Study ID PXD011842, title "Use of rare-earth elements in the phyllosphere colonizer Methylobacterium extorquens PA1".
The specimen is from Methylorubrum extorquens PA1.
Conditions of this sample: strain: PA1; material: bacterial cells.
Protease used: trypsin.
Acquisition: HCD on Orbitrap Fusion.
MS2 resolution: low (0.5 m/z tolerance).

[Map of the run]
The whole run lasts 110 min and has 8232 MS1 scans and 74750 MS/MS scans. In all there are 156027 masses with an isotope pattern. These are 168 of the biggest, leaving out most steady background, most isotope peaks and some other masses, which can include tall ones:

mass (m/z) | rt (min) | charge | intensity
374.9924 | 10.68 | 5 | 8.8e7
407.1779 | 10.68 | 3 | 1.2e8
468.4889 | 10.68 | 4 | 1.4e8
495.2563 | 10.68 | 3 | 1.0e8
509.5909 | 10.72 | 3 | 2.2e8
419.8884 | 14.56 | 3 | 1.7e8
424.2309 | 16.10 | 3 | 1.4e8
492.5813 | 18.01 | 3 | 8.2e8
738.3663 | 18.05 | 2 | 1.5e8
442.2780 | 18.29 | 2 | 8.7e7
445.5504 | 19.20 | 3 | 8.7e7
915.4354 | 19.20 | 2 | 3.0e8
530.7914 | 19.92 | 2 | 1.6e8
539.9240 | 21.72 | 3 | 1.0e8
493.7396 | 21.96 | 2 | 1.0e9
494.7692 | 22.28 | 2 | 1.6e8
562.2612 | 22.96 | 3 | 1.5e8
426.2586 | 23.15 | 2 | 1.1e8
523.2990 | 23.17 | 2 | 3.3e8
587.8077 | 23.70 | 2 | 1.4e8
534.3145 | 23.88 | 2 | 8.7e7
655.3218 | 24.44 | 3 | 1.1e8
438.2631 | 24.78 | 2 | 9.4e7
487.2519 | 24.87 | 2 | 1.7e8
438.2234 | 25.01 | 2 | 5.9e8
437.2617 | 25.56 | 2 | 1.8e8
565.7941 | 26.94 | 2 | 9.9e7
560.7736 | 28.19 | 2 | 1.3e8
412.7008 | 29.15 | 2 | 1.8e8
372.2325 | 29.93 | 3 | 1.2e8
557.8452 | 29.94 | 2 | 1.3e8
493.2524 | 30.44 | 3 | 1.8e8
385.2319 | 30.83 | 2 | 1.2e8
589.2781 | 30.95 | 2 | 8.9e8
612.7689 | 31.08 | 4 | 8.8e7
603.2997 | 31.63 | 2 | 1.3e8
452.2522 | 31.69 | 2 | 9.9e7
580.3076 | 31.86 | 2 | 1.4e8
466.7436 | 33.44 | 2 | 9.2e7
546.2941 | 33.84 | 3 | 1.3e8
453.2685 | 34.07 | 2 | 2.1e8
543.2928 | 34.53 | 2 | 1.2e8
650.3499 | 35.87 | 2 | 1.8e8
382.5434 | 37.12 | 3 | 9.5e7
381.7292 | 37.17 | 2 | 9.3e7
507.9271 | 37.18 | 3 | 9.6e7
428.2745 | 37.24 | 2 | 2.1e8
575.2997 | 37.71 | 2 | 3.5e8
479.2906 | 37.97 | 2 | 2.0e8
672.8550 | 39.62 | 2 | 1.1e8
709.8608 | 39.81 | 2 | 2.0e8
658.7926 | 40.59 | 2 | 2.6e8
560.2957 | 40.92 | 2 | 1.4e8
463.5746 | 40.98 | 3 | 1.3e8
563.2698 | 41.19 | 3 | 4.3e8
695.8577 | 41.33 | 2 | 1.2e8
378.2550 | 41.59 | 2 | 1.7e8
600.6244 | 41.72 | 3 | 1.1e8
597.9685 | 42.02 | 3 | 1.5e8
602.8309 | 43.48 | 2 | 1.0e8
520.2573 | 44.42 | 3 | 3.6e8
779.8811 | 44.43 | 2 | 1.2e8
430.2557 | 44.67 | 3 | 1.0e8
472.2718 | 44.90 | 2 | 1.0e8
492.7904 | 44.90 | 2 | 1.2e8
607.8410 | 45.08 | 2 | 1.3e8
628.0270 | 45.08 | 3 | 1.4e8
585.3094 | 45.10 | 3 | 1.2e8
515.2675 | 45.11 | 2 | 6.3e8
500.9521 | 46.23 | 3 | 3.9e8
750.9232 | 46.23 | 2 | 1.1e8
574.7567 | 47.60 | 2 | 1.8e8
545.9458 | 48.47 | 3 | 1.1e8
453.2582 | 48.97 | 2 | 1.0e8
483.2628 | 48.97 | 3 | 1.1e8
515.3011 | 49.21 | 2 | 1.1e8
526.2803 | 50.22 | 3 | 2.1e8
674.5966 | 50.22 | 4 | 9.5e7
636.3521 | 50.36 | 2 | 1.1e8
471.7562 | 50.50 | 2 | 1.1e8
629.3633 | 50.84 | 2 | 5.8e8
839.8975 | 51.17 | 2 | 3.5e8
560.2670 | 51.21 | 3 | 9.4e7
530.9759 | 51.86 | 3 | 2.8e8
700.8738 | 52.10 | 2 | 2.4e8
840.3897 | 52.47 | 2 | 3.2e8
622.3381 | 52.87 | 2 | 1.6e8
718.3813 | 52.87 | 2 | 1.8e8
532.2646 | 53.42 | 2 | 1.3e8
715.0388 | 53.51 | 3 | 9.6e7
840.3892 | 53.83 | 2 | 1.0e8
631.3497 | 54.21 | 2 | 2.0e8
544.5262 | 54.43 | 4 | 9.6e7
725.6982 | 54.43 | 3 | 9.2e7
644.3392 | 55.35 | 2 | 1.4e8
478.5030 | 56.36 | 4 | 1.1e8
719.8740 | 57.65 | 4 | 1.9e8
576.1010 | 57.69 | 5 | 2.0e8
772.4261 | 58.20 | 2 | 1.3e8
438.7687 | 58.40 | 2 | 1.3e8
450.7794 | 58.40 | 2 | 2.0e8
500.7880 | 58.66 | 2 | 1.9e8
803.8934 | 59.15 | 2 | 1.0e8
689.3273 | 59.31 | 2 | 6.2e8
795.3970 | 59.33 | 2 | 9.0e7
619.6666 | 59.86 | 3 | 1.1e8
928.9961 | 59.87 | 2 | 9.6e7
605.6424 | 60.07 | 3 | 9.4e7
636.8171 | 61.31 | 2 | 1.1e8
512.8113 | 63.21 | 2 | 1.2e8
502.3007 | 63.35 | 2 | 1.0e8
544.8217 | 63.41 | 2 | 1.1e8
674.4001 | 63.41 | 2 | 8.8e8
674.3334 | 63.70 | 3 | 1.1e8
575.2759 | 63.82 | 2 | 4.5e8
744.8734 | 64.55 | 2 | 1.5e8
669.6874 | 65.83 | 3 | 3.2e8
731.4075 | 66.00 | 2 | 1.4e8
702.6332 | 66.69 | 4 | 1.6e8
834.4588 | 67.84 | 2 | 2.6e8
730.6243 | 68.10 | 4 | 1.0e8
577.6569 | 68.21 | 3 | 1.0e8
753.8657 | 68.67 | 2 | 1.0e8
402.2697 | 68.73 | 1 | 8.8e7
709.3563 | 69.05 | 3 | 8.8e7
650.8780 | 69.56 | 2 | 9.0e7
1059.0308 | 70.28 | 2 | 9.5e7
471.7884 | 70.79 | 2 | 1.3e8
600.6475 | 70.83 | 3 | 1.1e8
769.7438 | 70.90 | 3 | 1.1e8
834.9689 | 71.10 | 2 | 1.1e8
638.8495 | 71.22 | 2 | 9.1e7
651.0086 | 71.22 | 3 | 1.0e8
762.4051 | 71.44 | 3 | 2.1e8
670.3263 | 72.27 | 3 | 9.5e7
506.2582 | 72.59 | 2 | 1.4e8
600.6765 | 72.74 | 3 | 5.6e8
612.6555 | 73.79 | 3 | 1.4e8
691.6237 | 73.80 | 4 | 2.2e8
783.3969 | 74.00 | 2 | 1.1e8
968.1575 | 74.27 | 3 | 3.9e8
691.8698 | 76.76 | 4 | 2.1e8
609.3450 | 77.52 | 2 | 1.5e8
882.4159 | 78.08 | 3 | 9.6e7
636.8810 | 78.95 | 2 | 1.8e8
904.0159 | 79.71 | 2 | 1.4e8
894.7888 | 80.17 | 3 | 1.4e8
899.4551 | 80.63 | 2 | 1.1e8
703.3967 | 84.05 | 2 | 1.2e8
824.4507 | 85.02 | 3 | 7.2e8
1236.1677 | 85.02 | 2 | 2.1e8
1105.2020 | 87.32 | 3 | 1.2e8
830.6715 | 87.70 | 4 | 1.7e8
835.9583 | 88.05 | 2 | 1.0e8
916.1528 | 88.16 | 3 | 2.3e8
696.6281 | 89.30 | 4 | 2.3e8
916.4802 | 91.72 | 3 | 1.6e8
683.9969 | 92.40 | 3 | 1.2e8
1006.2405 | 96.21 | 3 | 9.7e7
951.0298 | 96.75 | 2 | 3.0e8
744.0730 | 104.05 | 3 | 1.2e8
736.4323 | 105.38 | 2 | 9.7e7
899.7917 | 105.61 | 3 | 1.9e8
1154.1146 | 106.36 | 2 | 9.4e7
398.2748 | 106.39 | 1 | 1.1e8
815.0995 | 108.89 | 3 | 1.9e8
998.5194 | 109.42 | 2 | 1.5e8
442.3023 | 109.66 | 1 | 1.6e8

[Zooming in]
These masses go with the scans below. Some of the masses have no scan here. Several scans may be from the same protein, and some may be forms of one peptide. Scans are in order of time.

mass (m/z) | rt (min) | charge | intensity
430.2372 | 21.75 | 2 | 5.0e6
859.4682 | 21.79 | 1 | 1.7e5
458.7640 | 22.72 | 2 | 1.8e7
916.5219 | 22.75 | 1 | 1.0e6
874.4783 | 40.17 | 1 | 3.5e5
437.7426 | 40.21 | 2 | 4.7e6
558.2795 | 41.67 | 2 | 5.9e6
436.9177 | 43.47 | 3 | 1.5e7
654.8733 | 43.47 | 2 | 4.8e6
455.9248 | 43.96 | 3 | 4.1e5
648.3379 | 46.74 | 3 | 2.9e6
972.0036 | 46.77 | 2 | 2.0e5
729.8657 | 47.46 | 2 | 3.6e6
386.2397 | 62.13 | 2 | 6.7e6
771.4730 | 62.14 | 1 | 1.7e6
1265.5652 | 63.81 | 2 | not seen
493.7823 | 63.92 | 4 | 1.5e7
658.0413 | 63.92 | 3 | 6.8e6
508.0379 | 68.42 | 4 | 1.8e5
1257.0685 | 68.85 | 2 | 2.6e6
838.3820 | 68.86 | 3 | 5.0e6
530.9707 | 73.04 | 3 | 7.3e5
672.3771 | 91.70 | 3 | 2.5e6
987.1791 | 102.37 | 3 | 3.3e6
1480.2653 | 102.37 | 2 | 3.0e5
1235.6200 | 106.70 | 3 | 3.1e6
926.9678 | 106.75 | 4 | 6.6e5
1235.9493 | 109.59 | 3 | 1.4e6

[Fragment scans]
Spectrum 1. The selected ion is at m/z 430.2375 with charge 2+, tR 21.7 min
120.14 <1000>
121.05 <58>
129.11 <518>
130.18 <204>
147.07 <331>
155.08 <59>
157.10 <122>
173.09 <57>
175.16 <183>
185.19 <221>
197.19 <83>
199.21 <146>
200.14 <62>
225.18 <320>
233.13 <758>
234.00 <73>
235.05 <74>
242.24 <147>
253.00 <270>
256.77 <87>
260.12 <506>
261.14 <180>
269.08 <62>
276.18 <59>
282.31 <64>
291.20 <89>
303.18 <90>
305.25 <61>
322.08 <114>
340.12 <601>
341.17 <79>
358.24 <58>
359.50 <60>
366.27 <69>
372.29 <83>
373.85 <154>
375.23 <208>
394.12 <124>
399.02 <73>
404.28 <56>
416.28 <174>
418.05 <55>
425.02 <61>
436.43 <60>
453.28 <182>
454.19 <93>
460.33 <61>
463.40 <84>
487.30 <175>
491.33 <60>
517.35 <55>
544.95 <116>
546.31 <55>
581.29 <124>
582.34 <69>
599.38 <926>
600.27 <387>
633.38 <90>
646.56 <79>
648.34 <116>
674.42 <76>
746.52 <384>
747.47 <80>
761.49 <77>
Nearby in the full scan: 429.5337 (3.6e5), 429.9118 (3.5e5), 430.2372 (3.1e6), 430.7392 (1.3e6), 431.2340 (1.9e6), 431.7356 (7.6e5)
Proposed sequence: LFSHDLK
Confidence in the match: 99%
Source protein: Adenosine kinase (BK022_13395, A0A1S1P509, Methylorubrum extorquens)
Labelled peaks: [(120.14, "immonium F"), (129.11, "y1-H2O"), (147.07, "y1"), (233.13, "a2"), (242.24, "y2-H2O"), (256.77, "y4++"), (260.12, "y2"), (261.14, "b2"), (358.24, "y3-NH3"), (373.85, "y6++"), (375.23, "y3"), (581.29, "y5-H2O"), (599.38, "y5"), (746.52, "y6"), (747.47, "y6 iso1")]

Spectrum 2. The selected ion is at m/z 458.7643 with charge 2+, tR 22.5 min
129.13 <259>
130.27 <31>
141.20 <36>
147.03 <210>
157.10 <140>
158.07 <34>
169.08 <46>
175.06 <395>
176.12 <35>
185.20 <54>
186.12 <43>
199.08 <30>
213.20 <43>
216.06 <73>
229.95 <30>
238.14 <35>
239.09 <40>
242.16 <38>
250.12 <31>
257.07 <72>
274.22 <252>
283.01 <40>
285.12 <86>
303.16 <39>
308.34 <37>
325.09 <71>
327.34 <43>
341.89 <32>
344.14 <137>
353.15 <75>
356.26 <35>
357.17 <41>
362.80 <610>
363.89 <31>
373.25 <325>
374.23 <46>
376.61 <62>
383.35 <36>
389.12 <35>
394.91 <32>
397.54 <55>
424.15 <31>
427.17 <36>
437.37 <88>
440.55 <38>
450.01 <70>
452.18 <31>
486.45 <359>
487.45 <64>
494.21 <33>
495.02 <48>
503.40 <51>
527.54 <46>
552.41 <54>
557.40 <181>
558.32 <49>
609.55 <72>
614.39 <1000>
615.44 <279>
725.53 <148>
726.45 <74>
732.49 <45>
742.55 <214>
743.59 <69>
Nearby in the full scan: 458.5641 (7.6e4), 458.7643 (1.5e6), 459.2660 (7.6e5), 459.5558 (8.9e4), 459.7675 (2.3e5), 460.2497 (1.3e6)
Proposed sequence: SSQGALVVR
Confidence in the match: 99%
Source protein: Adenosine kinase (BK022_13395, A0A1S1P509, Methylorubrum extorquens)
Labelled peaks: [(147.03, "a2"), (157.10, "b2-H2O or y1-H2O"), (175.06, "b2 or y1"), (274.22, "y2"), (285.12, "b3-H2O"), (303.16, "b3"), (356.26, "y3-NH3"), (373.25, "y3"), (374.23, "y3 iso1"), (486.45, "y4"), (487.45, "y4 iso1"), (557.40, "y5"), (558.32, "y5 iso1"), (614.39, "y6"), (615.44, "y6 iso1"), (725.53, "y7-NH3 or b8-NH3"), (742.55, "y7"), (743.59, "y7 iso1")]

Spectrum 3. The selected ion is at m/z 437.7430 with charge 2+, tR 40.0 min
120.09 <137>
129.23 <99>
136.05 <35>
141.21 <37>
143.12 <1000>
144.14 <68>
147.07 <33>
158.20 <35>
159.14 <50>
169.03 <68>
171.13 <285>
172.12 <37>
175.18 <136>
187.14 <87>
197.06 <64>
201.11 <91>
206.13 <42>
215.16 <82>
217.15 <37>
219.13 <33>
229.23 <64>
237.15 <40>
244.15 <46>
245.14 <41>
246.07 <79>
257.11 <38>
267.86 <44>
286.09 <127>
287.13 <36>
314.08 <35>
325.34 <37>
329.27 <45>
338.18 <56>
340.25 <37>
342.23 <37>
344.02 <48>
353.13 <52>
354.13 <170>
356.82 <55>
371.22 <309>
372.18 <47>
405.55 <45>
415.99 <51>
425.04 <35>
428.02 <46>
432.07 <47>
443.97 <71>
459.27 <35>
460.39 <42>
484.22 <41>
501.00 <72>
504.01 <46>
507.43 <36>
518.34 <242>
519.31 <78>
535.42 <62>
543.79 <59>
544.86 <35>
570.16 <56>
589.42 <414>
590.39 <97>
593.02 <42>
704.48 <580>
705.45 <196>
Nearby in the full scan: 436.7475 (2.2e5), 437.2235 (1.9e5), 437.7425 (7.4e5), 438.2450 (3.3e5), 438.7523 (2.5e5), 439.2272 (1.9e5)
Proposed sequence: AVDAFPVR
Confidence in the match: 99%
Source protein: Adenosine kinase (BK022_13395, A0A1S1P509, Methylorubrum extorquens)
Labelled peaks: [(120.09, "immonium F"), (143.12, "a2"), (171.13, "b2"), (175.18, "y1"), (286.09, "b3"), (371.22, "y3"), (372.18, "y3 iso1"), (518.34, "y4"), (519.31, "y4 iso1"), (589.42, "y5"), (590.39, "y5 iso1"), (704.48, "y6"), (705.45, "y6 iso1")]

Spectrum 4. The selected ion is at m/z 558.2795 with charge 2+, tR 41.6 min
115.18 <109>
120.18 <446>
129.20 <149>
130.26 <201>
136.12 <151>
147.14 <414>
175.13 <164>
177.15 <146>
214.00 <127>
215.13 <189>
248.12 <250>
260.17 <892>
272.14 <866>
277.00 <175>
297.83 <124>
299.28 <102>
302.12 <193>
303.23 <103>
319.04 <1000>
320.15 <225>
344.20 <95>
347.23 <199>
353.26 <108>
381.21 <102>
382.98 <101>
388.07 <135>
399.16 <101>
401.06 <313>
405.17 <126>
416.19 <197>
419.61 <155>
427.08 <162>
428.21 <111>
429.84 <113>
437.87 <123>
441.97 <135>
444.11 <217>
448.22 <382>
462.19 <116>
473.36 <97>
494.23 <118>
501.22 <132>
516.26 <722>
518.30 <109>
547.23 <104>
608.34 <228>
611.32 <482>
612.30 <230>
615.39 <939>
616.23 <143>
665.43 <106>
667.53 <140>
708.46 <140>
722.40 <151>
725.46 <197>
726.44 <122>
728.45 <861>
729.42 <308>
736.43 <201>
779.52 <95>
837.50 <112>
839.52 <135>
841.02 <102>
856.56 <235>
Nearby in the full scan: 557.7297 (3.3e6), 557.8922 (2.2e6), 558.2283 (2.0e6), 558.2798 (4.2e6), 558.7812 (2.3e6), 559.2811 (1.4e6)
Proposed sequence: GAMQLVDEPR
Confidence in the match: 99%
Source protein: Adenosine kinase (BK022_13395, A0A1S1P509, Methylorubrum extorquens)
Labelled peaks: [(129.20, "b2"), (175.13, "y1"), (260.17, "b3"), (272.14, "y2"), (388.07, "b4"), (501.22, "b5"), (516.26, "y4"), (615.39, "y5"), (616.23, "y5 iso1"), (728.45, "y6"), (729.42, "y6 iso1"), (839.52, "y7-NH3"), (856.56, "y7")]

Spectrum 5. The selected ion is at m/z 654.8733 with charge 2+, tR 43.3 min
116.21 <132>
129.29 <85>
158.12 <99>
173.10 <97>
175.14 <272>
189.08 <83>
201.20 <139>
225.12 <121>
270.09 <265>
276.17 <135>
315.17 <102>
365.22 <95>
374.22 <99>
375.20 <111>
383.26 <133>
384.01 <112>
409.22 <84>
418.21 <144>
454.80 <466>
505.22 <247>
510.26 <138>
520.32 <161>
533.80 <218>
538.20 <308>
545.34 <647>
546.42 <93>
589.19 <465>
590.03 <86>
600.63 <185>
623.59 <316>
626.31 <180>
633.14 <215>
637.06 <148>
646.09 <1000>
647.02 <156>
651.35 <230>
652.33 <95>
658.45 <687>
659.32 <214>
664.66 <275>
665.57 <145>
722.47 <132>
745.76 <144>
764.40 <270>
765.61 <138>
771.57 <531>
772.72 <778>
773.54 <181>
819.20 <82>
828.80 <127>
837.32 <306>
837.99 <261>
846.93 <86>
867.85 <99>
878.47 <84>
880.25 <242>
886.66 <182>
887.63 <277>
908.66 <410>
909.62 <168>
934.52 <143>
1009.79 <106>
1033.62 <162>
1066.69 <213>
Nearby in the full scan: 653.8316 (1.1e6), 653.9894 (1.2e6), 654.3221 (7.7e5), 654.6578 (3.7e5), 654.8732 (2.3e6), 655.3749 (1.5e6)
Proposed sequence: GGQGTHLLGLVTR
Confidence in the match: 99%
Source protein: Adenosine kinase (BK022_13395, A0A1S1P509, Methylorubrum extorquens)
Labelled peaks: [(158.12, "y1-NH3"), (175.14, "y1"), (225.12, "b3-H2O"), (276.17, "y2"), (375.20, "y3"), (454.80, "y8++"), (510.26, "a6"), (520.32, "b6-H2O"), (533.80, "y10++"), (538.20, "b6"), (545.34, "y5"), (546.42, "y5 iso1"), (646.09, "prec-H2O++"), (651.35, "b7"), (652.33, "b7 iso1"), (658.45, "y6"), (659.32, "y6 iso1"), (764.40, "b8"), (771.57, "y7"), (908.66, "y8"), (909.62, "y8 iso1"), (934.52, "b10"), (1033.62, "b11"), (1066.69, "y10")]

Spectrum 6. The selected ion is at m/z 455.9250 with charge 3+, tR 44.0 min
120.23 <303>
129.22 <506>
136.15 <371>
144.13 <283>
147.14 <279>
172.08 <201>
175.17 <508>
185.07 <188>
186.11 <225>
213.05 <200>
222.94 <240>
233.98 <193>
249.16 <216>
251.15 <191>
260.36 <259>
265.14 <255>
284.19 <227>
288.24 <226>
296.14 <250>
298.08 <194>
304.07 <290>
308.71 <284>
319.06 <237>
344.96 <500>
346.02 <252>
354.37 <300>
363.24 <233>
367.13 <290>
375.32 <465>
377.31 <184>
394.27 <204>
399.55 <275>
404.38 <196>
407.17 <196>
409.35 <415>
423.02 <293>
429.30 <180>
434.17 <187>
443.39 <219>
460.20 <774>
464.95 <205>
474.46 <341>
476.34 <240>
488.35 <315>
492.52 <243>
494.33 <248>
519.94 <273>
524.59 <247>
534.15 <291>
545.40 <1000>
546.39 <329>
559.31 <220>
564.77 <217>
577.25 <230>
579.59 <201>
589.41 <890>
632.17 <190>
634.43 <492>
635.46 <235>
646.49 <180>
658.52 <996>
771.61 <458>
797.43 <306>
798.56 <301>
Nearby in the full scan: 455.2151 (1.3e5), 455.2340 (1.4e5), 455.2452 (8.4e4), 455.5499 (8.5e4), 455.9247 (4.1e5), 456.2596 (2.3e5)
Compared with scan 5, this peptide measures about 57.02 Da heavier. Recurring here: scan 5's y1, y3, y5, y6, y7 and y10++.
Proposed sequence: [Carbamidomethyl]-GGQGTHLLGLVTR
Confidence in the match: 70%
Other candidates: something else - 30%
Source protein: Adenosine kinase (BK022_13395, A0A1S1P509, Methylorubrum extorquens), if the peptide is right
Labelled peaks: [(144.13, "a2"), (172.08, "b2"), (175.17, "y1"), (375.32, "y3"), (488.35, "y4"), (534.15, "y10++"), (545.40, "y5"), (546.39, "y5 iso1"), (658.52, "y6"), (771.61, "y7")]

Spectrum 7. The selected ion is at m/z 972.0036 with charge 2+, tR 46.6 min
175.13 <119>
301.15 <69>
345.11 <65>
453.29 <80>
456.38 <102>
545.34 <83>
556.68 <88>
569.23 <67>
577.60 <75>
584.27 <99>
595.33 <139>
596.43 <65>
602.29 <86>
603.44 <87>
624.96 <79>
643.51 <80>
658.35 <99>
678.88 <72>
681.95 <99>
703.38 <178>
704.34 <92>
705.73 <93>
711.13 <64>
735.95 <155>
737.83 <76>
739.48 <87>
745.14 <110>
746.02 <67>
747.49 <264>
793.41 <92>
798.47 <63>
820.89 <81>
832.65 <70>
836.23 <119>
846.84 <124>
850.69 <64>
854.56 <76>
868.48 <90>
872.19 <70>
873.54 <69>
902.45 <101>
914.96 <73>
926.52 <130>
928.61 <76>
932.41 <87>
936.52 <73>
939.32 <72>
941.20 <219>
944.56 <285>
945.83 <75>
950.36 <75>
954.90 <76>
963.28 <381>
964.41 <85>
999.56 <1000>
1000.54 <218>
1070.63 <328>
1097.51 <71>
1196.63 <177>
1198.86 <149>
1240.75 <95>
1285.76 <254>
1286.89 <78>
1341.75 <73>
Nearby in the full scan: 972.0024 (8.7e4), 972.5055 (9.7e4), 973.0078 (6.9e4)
Proposed sequence: ATGVRFDVPPATEGPTTAR
Confidence in the match: 98%
Source protein: Adenosine kinase (BK022_13395, A0A1S1P509, Methylorubrum extorquens)
Labelled peaks: [(175.13, "y1"), (301.15, "a4"), (545.34, "y5"), (584.27, "y6-H2O"), (602.29, "y6"), (747.49, "b7"), (926.52, "b9-NH3"), (936.52, "y18++"), (963.28, "prec-H2O++"), (1000.54, "y10"), (1097.51, "y11"), (1196.63, "y12"), (1341.75, "b13")]

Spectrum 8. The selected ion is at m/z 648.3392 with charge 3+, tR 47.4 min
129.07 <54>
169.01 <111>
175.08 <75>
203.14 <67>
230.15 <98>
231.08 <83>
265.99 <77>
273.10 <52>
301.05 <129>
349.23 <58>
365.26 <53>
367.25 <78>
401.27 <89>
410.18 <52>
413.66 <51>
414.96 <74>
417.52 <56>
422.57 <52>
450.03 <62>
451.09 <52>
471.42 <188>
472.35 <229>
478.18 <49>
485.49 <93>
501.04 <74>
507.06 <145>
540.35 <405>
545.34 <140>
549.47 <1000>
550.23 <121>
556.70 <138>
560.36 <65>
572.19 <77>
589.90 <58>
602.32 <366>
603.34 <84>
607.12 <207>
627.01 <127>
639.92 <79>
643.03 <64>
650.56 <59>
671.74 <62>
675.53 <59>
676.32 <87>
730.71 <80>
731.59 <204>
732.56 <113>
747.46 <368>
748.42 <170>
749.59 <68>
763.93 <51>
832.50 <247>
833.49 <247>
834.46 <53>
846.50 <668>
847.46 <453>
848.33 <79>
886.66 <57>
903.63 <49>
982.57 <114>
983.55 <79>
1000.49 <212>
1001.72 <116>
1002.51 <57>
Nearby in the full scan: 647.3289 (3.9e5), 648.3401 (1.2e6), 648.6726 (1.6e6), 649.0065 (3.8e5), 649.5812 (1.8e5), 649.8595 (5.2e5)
Same neutral mass as scan 7, at another charge. Shared peaks include scan 7's b7, y1, y5, y6 and y10.
Proposed sequence: ATGVRFDVPPATEGPTTAR
Confidence in the match: 99%
Source protein: Adenosine kinase (BK022_13395, A0A1S1P509, Methylorubrum extorquens)
Labelled peaks: [(175.08, "y1"), (230.15, "b3"), (472.35, "b9++"), (501.04, "y10++"), (540.35, "y11-H2O++"), (545.34, "y5"), (549.47, "y11++"), (556.70, "b11++"), (589.90, "y12-H2O++"), (602.32, "y6"), (603.34, "y6 iso1"), (607.12, "b12++"), (731.59, "y7"), (732.56, "y7 iso1"), (747.46, "b7"), (832.50, "y8"), (846.50, "b8"), (847.46, "b8 iso1"), (903.63, "y9"), (982.57, "y10-H2O"), (1000.49, "y10")]

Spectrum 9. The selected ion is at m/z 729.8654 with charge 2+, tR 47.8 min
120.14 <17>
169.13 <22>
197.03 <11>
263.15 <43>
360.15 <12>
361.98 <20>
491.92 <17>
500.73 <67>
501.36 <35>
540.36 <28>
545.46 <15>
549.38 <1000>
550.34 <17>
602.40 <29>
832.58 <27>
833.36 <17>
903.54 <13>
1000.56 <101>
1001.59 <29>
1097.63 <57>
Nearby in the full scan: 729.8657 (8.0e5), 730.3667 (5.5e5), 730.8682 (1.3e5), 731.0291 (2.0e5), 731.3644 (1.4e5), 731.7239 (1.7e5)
Compared with scan 7, this peptide measures about 484.28 Da lighter. Shared peaks include scan 7's y5, y6, y10 and y11. Shifted by that mass: that scan's b7 to 263.15 (b2 here).
Proposed sequence: FDVPPATEGPTTAR
Confidence in the match: 99%
Source protein: Adenosine kinase (BK022_13395, A0A1S1P509, Methylorubrum extorquens)
Labelled peaks: [(263.15, "b2"), (500.73, "y10++"), (540.36, "y11-H2O++"), (545.46, "y5"), (549.38, "y11++"), (602.40, "y6"), (832.58, "y8"), (903.54, "y9"), (1000.56, "y10"), (1001.59, "y10 iso1"), (1097.63, "y11")]

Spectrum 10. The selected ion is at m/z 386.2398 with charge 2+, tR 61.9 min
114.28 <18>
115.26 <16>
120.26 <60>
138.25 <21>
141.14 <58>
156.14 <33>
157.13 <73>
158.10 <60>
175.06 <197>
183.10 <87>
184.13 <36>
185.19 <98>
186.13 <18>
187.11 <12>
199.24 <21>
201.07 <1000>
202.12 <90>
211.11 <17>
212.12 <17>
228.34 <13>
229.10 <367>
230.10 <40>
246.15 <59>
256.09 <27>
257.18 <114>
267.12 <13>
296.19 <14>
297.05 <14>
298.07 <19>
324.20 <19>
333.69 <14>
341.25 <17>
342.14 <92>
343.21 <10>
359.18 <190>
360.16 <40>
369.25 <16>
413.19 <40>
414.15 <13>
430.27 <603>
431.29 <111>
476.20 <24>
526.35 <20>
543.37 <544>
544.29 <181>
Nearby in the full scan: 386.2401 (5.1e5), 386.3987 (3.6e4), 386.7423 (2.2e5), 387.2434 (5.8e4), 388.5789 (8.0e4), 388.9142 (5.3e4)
Proposed sequence: DLLALAR
Confidence in the match: 98%
Source protein: Adenosine kinase (BK022_13395, A0A1S1P509, Methylorubrum extorquens)
Labelled peaks: [(157.13, "y1-H2O"), (175.06, "y1"), (201.07, "a2"), (229.10, "b2"), (246.15, "y2"), (342.14, "b3"), (359.18, "y3"), (360.16, "y3 iso1"), (430.27, "y4"), (431.29, "y4 iso1"), (543.37, "y5"), (544.29, "y5 iso1")]

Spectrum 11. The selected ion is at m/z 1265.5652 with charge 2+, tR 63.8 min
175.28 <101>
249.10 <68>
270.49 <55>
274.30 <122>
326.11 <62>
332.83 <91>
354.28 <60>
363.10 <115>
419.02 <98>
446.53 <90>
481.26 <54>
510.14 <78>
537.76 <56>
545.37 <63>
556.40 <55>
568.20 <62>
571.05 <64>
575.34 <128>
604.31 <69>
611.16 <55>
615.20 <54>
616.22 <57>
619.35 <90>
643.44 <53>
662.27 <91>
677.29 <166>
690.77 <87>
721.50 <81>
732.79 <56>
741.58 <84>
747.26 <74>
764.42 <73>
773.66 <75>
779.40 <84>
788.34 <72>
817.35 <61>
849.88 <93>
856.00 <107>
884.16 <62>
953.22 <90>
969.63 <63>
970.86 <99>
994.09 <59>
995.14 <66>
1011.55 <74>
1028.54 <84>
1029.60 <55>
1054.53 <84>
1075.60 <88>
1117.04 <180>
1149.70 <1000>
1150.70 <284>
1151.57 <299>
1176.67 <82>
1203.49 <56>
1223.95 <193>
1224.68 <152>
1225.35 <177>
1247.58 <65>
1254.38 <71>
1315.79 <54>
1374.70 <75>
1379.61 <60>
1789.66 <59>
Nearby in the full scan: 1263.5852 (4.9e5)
Proposed sequence: TM[Oxidation]NTYLGAC[Carbamidomethyl]QGLSPDDVDEATVR via the M+1 peak
Confidence in the match: 85%
Other candidates: something else - 15%
Source protein: Adenosine kinase (BK022_13395, A0A1S1P509, Methylorubrum extorquens)
Labelled peaks: [(175.28, "y1"), (249.10, "b2"), (274.30, "y2"), (363.10, "b3"), (446.53, "y4"), (575.34, "y5"), (779.40, "b7-H2O"), (1011.55, "b9-NH3"), (1028.54, "b9"), (1029.60, "b9 iso1"), (1203.49, "y11")]

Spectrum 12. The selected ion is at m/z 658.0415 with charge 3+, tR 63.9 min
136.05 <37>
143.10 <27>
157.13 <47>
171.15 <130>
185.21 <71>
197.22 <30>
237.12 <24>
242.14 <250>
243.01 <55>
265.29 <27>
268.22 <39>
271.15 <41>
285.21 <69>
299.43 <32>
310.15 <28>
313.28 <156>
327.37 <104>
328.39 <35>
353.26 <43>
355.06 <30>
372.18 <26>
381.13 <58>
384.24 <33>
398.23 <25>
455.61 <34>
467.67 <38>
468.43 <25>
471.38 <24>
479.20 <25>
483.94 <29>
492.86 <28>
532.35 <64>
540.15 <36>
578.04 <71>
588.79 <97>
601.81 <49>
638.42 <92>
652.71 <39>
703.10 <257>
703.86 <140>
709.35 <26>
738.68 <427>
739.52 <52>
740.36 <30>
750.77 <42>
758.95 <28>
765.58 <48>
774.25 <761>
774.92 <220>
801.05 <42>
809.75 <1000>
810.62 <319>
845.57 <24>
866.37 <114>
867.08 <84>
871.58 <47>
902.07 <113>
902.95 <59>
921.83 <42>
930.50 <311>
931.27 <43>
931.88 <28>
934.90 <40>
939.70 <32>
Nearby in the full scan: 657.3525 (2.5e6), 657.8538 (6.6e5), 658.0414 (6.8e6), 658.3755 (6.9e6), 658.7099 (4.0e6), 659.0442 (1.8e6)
Proposed sequence: LGALAAAEVIEHIGARPQR
Confidence in the match: 99%
Source protein: Adenosine kinase (BK022_13395, A0A1S1P509, Methylorubrum extorquens)
Labelled peaks: [(143.10, "a2"), (157.13, "y1-H2O"), (171.15, "b2"), (242.14, "b3"), (327.37, "a4"), (532.35, "y9++"), (588.79, "y10++ or b12++"), (638.42, "y11++"), (703.10, "y12++"), (738.68, "y13++"), (774.25, "y14++"), (809.75, "y15++"), (866.37, "y16++"), (930.50, "y18++")]

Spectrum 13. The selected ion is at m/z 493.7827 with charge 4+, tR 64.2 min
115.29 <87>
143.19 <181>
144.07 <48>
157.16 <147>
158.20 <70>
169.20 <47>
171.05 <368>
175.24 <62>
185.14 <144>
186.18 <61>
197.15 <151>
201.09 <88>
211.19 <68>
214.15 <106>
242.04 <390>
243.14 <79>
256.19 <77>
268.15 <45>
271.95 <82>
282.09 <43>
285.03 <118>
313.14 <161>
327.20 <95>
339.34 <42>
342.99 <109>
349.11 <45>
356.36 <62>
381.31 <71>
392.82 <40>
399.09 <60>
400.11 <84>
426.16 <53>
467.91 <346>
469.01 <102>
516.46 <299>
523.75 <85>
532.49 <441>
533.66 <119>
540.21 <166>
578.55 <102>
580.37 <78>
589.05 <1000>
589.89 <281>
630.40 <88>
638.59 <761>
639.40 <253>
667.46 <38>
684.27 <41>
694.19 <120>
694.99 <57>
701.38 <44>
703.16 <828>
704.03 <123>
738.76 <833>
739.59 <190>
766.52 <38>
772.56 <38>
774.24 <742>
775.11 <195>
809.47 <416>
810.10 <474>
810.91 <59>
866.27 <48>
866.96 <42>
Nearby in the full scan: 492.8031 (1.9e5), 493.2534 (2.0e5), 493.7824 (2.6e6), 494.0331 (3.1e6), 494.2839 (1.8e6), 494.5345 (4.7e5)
Same neutral mass as scan 12, in a different charge state and at about the same time. The peaks in common include scan 12's b3, y9++, y11++, y12++, y13++, y14++, y15++ and y16++.
Proposed sequence: LGALAAAEVIEHIGARPQR
Confidence in the match: 99%
Source protein: Adenosine kinase (BK022_13395, A0A1S1P509, Methylorubrum extorquens)
Labelled peaks: [(143.19, "a2"), (157.16, "y1-H2O"), (171.05, "b2"), (175.24, "y1"), (214.15, "a3"), (242.04, "b3"), (327.20, "a4"), (342.99, "y6++"), (400.11, "y3"), (467.91, "y8++"), (516.46, "y14+++"), (532.49, "y9++"), (540.21, "y15+++ or a7"), (589.05, "y10++"), (638.59, "y11++"), (667.46, "y6-NH3"), (684.27, "y6"), (703.16, "y12++"), (738.76, "y13++"), (774.24, "y14++"), (809.47, "y15++"), (866.27, "y16++")]

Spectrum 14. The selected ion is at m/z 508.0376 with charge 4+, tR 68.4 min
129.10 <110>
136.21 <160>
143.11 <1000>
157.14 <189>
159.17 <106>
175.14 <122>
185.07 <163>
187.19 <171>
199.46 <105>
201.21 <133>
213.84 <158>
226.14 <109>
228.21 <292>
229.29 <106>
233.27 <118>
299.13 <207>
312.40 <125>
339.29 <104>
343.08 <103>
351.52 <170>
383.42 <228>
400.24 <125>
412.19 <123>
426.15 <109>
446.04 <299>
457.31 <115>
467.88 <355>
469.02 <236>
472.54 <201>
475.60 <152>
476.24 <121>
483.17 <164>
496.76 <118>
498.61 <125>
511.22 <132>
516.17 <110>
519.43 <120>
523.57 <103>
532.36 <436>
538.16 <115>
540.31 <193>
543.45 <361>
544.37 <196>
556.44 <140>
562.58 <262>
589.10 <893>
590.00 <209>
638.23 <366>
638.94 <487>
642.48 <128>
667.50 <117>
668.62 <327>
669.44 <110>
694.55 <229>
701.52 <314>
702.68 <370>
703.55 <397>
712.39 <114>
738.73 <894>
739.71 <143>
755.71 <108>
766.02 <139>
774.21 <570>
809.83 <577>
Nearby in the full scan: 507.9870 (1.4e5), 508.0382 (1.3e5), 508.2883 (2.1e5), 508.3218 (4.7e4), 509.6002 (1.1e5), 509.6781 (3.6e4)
Against scan 12, the neutral mass is about 57.02 Da heavier. Shared peaks include scan 12's y9++, y11++, y13++, y14++ and y15++. Moved by the same mass: that scan's b2 to 228.21, b3 to 299.13.
Proposed sequence: [Carbamidomethyl]-LGALAAAEVIEHIGARPQR
Confidence in the match: 65%
Other candidates: something else - 35%
Source protein: Adenosine kinase (BK022_13395, A0A1S1P509, Methylorubrum extorquens), if the peptide is right
Labelled peaks: [(143.11, "a1"), (157.14, "y1-H2O"), (175.14, "y1"), (228.21, "b2"), (299.13, "b3"), (400.24, "y3"), (412.19, "b4"), (467.88, "y8++"), (483.17, "b5"), (532.36, "y9++"), (556.44, "y4"), (589.10, "y10++"), (638.23, "y11++"), (738.73, "y13++"), (774.21, "y14++"), (809.83, "y15++")]

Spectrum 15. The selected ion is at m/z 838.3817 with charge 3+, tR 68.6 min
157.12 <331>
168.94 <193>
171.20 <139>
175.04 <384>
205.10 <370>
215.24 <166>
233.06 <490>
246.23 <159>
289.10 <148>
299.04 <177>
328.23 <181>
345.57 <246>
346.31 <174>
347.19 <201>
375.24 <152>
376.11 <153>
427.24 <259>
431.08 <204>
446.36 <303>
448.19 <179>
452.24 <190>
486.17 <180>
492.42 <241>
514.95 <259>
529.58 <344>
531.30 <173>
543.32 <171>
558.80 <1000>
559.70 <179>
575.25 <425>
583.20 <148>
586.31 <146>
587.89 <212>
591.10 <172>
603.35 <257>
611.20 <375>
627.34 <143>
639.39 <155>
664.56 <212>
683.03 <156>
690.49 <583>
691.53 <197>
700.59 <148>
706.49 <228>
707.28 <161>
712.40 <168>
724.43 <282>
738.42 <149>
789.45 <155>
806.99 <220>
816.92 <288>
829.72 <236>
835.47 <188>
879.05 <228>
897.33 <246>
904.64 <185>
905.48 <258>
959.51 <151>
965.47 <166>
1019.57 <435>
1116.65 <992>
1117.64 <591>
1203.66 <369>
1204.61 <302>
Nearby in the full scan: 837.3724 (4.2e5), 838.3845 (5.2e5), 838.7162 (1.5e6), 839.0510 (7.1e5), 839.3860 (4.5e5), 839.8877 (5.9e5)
Proposed sequence: TMNTYLGAC[Carbamidomethyl]QGLSPDDVDEATVR
Confidence in the match: 99%
Source protein: Adenosine kinase (BK022_13395, A0A1S1P509, Methylorubrum extorquens)
Labelled peaks: [(157.12, "y1-H2O"), (175.04, "y1"), (205.10, "a2"), (215.24, "b2-H2O"), (233.06, "b2"), (347.19, "b3"), (375.24, "y3"), (446.36, "y4"), (448.19, "b4"), (558.80, "y10++"), (575.25, "y5"), (611.20, "b5"), (690.49, "y6"), (691.53, "y6 iso1"), (706.49, "b6-H2O"), (724.43, "b6"), (789.45, "y7"), (835.47, "b8-NH3"), (904.64, "y8"), (1019.57, "y9"), (1116.65, "y10"), (1117.64, "y10 iso1"), (1203.66, "y11"), (1204.61, "y11 iso1")]

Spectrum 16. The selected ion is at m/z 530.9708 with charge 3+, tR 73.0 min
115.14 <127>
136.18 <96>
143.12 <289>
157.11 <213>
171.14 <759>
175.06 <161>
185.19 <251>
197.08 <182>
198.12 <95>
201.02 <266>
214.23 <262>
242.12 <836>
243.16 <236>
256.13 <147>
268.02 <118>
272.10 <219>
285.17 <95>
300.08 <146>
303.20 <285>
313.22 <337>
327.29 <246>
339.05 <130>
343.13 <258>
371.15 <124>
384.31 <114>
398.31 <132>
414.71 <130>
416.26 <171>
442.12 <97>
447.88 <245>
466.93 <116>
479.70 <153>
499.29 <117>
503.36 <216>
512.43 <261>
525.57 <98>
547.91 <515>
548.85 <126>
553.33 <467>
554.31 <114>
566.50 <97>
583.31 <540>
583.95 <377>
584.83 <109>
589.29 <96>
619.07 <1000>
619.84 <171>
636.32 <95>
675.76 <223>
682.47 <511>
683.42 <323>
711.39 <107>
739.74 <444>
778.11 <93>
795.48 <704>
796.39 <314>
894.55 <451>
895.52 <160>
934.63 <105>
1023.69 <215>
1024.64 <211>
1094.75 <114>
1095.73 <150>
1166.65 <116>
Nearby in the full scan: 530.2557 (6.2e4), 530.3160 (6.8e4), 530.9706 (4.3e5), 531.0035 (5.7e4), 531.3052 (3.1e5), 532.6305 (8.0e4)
Compared with scan 13, this peptide measures about 381.21 Da lighter. The peaks in common include that scan's b2, b3 and y1. Moved by the same mass, divided by the ion's charge: scan 13's y6 to 303.20 (y3 here), y11++ to 447.88 (y8++ here), y12++ to 512.43 (y9++ here), y13++ to 547.91 (y10++ here), y14++ to 583.31 (y11++ here).
Proposed sequence: LGALAAAEVIEHIGAR
Confidence in the match: 99%
Source protein: Adenosine kinase (BK022_13395, A0A1S1P509, Methylorubrum extorquens)
Labelled peaks: [(143.12, "a2"), (157.11, "y1-H2O"), (171.14, "b2"), (175.06, "y1"), (242.12, "b3"), (285.17, "y3-H2O"), (303.20, "y3"), (327.29, "a4"), (416.26, "y4"), (447.88, "y8++"), (512.43, "y9++"), (547.91, "y10++"), (553.33, "y5"), (554.31, "y5 iso1"), (583.31, "y11++"), (619.07, "y12++"), (682.47, "y6"), (711.39, "y14++"), (739.74, "y15++"), (795.48, "y7"), (796.39, "y7 iso1"), (894.55, "y8"), (895.52, "y8 iso1"), (1023.69, "y9"), (1094.75, "y10")]

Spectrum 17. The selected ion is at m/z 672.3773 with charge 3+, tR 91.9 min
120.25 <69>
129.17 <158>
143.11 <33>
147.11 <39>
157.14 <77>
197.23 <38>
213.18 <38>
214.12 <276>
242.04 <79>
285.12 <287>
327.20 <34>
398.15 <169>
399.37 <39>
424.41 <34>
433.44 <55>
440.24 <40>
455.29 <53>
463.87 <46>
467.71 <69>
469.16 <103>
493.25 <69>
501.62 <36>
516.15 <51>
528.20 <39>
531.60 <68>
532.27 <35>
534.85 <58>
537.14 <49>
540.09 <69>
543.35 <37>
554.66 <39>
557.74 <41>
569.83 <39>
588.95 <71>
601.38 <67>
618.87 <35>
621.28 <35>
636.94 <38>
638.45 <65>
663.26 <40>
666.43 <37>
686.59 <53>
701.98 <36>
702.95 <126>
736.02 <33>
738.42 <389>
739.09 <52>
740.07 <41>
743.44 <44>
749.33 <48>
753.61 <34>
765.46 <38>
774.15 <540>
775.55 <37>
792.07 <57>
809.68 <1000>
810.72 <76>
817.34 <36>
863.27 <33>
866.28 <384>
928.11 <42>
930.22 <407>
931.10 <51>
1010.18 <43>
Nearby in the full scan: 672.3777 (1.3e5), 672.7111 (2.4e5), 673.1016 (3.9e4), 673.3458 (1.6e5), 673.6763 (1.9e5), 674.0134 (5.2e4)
Against scan 12, this peptide measures about 43.01 Da heavier. Recurring here: scan 12's y11++, y12++, y13++, y14++, y15++, y16++ and y18++. Moved by the same mass: that scan's b2 to 214.12, b3 to 285.12.
Proposed sequence: [Carbamyl]-LGALAAAEVIEHIGARPQR
Confidence in the match: 85%
Other candidates: something else - 15%
Source protein: Adenosine kinase (BK022_13395, A0A1S1P509, Methylorubrum extorquens)
Labelled peaks: [(129.17, "a1"), (214.12, "b2"), (285.12, "b3"), (398.15, "b4"), (469.16, "b5"), (588.95, "y10++"), (638.45, "y11++"), (702.95, "y12++"), (738.42, "y13++"), (774.15, "y14++"), (809.68, "y15++"), (866.28, "y16++"), (930.22, "y18++")]

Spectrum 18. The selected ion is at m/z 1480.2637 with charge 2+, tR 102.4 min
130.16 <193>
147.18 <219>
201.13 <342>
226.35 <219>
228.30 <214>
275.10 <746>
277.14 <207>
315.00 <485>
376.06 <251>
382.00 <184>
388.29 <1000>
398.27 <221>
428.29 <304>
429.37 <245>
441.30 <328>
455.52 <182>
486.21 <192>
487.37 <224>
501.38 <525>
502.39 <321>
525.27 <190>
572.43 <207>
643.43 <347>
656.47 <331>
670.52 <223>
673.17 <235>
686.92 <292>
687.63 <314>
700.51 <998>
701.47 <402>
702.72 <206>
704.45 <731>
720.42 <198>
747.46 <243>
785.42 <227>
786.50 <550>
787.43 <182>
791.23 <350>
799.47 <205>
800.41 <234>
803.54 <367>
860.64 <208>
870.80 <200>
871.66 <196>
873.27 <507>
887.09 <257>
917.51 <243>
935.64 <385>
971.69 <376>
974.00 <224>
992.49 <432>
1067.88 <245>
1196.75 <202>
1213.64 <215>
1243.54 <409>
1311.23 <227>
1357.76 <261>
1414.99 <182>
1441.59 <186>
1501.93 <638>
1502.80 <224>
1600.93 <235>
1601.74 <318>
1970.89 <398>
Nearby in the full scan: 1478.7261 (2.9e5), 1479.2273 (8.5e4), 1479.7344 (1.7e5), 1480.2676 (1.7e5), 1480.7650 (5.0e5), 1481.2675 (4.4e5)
Proposed sequence: AENLFEVMGPATVVSGGSGANTAVGAALLGAK
Confidence in the match: 99%
Source protein: Adenosine kinase (BK022_13395, A0A1S1P509, Methylorubrum extorquens)
Labelled peaks: [(130.16, "y1-NH3"), (147.18, "y1"), (201.13, "b2"), (275.10, "y3"), (315.00, "b3"), (388.29, "y4"), (428.29, "b4"), (501.38, "y5"), (572.43, "y6"), (643.43, "y7"), (670.52, "y16-H2O++"), (700.51, "y8"), (701.47, "y8 iso1"), (704.45, "b6"), (785.42, "b7-H2O"), (786.50, "b7-NH3"), (787.43, "b7-NH3 iso1"), (799.47, "y9"), (803.54, "b7"), (917.51, "b8-NH3"), (971.69, "y11"), (1196.75, "y14-NH3"), (1213.64, "y14"), (1243.54, "b12-NH3"), (1357.76, "y16"), (1414.99, "y17"), (1501.93, "y18"), (1502.80, "y18 iso1"), (1600.93, "y19"), (1970.89, "b21-H2O")]

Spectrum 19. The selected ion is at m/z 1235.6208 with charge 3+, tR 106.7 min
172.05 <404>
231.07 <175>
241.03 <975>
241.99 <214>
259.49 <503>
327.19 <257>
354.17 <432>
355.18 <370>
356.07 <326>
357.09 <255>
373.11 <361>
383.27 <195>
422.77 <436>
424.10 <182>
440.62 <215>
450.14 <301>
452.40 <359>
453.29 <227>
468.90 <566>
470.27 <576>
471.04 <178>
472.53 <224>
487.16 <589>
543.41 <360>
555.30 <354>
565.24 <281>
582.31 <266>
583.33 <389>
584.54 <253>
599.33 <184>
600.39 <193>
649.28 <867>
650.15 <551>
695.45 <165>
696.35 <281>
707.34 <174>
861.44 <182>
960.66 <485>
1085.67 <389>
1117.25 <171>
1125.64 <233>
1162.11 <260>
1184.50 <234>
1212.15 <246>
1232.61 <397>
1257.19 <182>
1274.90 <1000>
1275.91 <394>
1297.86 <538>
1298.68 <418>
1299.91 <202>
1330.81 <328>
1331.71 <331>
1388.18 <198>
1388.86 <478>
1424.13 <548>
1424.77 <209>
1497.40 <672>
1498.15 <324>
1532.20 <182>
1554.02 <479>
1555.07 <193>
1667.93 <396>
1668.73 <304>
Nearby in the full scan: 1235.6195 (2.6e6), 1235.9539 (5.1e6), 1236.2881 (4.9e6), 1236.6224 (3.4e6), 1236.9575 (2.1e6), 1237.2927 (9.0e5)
Proposed sequence: NGSIDILFANIGELQSLYQTDDPDAAVAALREER
Confidence in the match: 90%
Source protein: Adenosine kinase (BK022_13395, A0A1S1P509, Methylorubrum extorquens)
Labelled peaks: [(172.05, "b2"), (231.07, "a3"), (422.77, "y7++"), (472.53, "y8++"), (487.16, "b5"), (543.41, "y10++"), (582.31, "b6-H2O"), (600.39, "b6"), (695.45, "b7-H2O"), (696.35, "b7-NH3"), (707.34, "y13++ or y19+++"), (960.66, "y17++"), (1085.67, "y10"), (1297.86, "y12"), (1298.68, "y12 iso1"), (1330.81, "y24++"), (1388.18, "y25++")]

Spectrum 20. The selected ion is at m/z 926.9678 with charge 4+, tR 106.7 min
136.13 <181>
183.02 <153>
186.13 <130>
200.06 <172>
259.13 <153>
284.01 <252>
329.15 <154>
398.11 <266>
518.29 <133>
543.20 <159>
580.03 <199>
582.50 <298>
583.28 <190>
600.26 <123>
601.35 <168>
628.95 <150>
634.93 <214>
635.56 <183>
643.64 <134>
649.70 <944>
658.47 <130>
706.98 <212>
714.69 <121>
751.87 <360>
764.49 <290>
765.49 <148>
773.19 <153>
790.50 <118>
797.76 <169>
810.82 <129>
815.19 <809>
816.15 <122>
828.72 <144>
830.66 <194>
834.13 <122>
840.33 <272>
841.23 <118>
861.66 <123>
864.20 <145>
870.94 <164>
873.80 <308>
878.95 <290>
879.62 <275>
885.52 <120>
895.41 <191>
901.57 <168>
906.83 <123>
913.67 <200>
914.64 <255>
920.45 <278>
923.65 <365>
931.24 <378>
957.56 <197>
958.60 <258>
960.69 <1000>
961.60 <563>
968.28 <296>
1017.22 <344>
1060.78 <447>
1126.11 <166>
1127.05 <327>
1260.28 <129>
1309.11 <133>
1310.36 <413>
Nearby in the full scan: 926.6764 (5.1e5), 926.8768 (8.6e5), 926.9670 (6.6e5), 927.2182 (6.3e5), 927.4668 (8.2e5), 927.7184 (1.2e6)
Proposed sequence: NGSIDILFANIGELQSLYQTDDPDAAVAALREER
Confidence in the match: 90%
Source protein: Adenosine kinase (BK022_13395, A0A1S1P509, Methylorubrum extorquens)
Labelled peaks: [(136.13, "immonium Y"), (259.13, "b3"), (600.26, "b6"), (649.70, "y12++"), (706.98, "y13++"), (764.49, "y14++"), (773.19, "y6"), (815.19, "y15++"), (878.95, "y16++"), (960.69, "y17++"), (1017.22, "y18++"), (1060.78, "y19++"), (1310.36, "b24++")]

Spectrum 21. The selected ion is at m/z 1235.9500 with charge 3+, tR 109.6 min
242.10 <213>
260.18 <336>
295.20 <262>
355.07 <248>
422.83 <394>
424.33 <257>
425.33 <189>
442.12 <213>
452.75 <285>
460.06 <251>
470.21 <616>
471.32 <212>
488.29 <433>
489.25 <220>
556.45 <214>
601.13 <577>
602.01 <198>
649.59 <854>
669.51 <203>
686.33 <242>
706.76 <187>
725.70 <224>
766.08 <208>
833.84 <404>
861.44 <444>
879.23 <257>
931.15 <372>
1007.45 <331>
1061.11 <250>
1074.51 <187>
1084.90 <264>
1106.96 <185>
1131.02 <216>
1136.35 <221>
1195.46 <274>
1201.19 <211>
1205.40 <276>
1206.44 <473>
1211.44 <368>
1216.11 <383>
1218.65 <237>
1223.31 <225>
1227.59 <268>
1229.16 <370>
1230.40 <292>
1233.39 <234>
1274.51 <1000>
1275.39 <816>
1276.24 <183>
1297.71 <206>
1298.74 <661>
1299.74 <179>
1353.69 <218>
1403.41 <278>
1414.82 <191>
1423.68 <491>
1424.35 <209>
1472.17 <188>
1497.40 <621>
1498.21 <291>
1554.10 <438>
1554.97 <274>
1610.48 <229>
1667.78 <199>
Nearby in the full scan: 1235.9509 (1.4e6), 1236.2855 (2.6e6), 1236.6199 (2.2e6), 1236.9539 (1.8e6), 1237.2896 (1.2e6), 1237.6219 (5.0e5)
Proposed sequence: N[Deamidated]GSIDILFANIGELQSLYQTDDPDAAVAALREER
Confidence in the match: 85%
Other candidates: something else - 15%
Source protein: Adenosine kinase (BK022_13395, A0A1S1P509, Methylorubrum extorquens)
Labelled peaks: [(242.10, "b3-H2O"), (260.18, "b3"), (295.20, "y4++"), (355.07, "b4-H2O"), (422.83, "y7++"), (470.21, "b5-H2O"), (471.32, "b5-H2O iso1"), (488.29, "b5"), (601.13, "b6 or y11++"), (649.59, "y12++"), (686.33, "a7"), (861.44, "b8"), (879.23, "y16++"), (1205.40, "b22++"), (1274.51, "y23++"), (1297.71, "y12"), (1423.68, "y26++"), (1667.78, "y30++")]

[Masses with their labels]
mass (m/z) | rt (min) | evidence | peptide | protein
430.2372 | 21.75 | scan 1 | LFSHDLK | Adenosine kinase (A0A1S1P509)
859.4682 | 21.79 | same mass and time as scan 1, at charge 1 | LFSHDLK | Adenosine kinase (A0A1S1P509)
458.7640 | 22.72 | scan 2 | SSQGALVVR | Adenosine kinase (A0A1S1P509)
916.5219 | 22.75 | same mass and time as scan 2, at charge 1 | SSQGALVVR | Adenosine kinase (A0A1S1P509)
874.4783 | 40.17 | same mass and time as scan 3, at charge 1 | AVDAFPVR | Adenosine kinase (A0A1S1P509)
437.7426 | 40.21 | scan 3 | AVDAFPVR | Adenosine kinase (A0A1S1P509)
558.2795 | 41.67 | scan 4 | GAMQLVDEPR | Adenosine kinase (A0A1S1P509)
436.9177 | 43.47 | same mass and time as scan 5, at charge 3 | GGQGTHLLGLVTR | Adenosine kinase (A0A1S1P509)
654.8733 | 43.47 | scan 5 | GGQGTHLLGLVTR | Adenosine kinase (A0A1S1P509)
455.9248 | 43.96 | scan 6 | [Carbamidomethyl]-GGQGTHLLGLVTR (uncertain) | Adenosine kinase (A0A1S1P509), if the peptide is right
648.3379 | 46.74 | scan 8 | ATGVRFDVPPATEGPTTAR | Adenosine kinase (A0A1S1P509)
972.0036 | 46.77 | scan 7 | ATGVRFDVPPATEGPTTAR | Adenosine kinase (A0A1S1P509)
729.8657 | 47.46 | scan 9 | FDVPPATEGPTTAR | Adenosine kinase (A0A1S1P509)
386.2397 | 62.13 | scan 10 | DLLALAR | Adenosine kinase (A0A1S1P509)
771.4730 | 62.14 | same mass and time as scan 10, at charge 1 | DLLALAR | Adenosine kinase (A0A1S1P509)
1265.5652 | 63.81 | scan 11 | TM[Oxidation]NTYLGAC[Carbamidomethyl]QGLSPDDVDEATVR via the M+1 peak | Adenosine kinase (A0A1S1P509)
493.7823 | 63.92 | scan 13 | LGALAAAEVIEHIGARPQR | Adenosine kinase (A0A1S1P509)
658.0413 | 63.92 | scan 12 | LGALAAAEVIEHIGARPQR | Adenosine kinase (A0A1S1P509)
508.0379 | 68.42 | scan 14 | [Carbamidomethyl]-LGALAAAEVIEHIGARPQR (uncertain) | Adenosine kinase (A0A1S1P509), if the peptide is right
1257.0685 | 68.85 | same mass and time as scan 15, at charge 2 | TMNTYLGAC[Carbamidomethyl]QGLSPDDVDEATVR | Adenosine kinase (A0A1S1P509)
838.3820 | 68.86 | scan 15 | TMNTYLGAC[Carbamidomethyl]QGLSPDDVDEATVR | Adenosine kinase (A0A1S1P509)
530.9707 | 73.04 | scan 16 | LGALAAAEVIEHIGAR | Adenosine kinase (A0A1S1P509)
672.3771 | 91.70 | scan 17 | [Carbamyl]-LGALAAAEVIEHIGARPQR | Adenosine kinase (A0A1S1P509)
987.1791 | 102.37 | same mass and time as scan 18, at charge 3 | AENLFEVMGPATVVSGGSGANTAVGAALLGAK | Adenosine kinase (A0A1S1P509)
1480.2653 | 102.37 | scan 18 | AENLFEVMGPATVVSGGSGANTAVGAALLGAK | Adenosine kinase (A0A1S1P509)
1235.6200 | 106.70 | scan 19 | NGSIDILFANIGELQSLYQTDDPDAAVAALREER | Adenosine kinase (A0A1S1P509)
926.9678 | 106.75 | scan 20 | NGSIDILFANIGELQSLYQTDDPDAAVAALREER | Adenosine kinase (A0A1S1P509)
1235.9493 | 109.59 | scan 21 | N[Deamidated]GSIDILFANIGELQSLYQTDDPDAAVAALREER | Adenosine kinase (A0A1S1P509)

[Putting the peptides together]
- Scans 1, 2, 3, 4, 5, 7, 8, 9, 10, 11, 12, 13, 15, 16, 17, 18, 19, 20 and 21: 13 peptides of Adenosine kinase (BK022_13395, A0A1S1P509, Methylorubrum extorquens). These scans cover residues 34-75, 90-115, 127-149, 207-262, 268-275 and 307-332 of its 337 residues. Scans 6 and 14 may belong here too.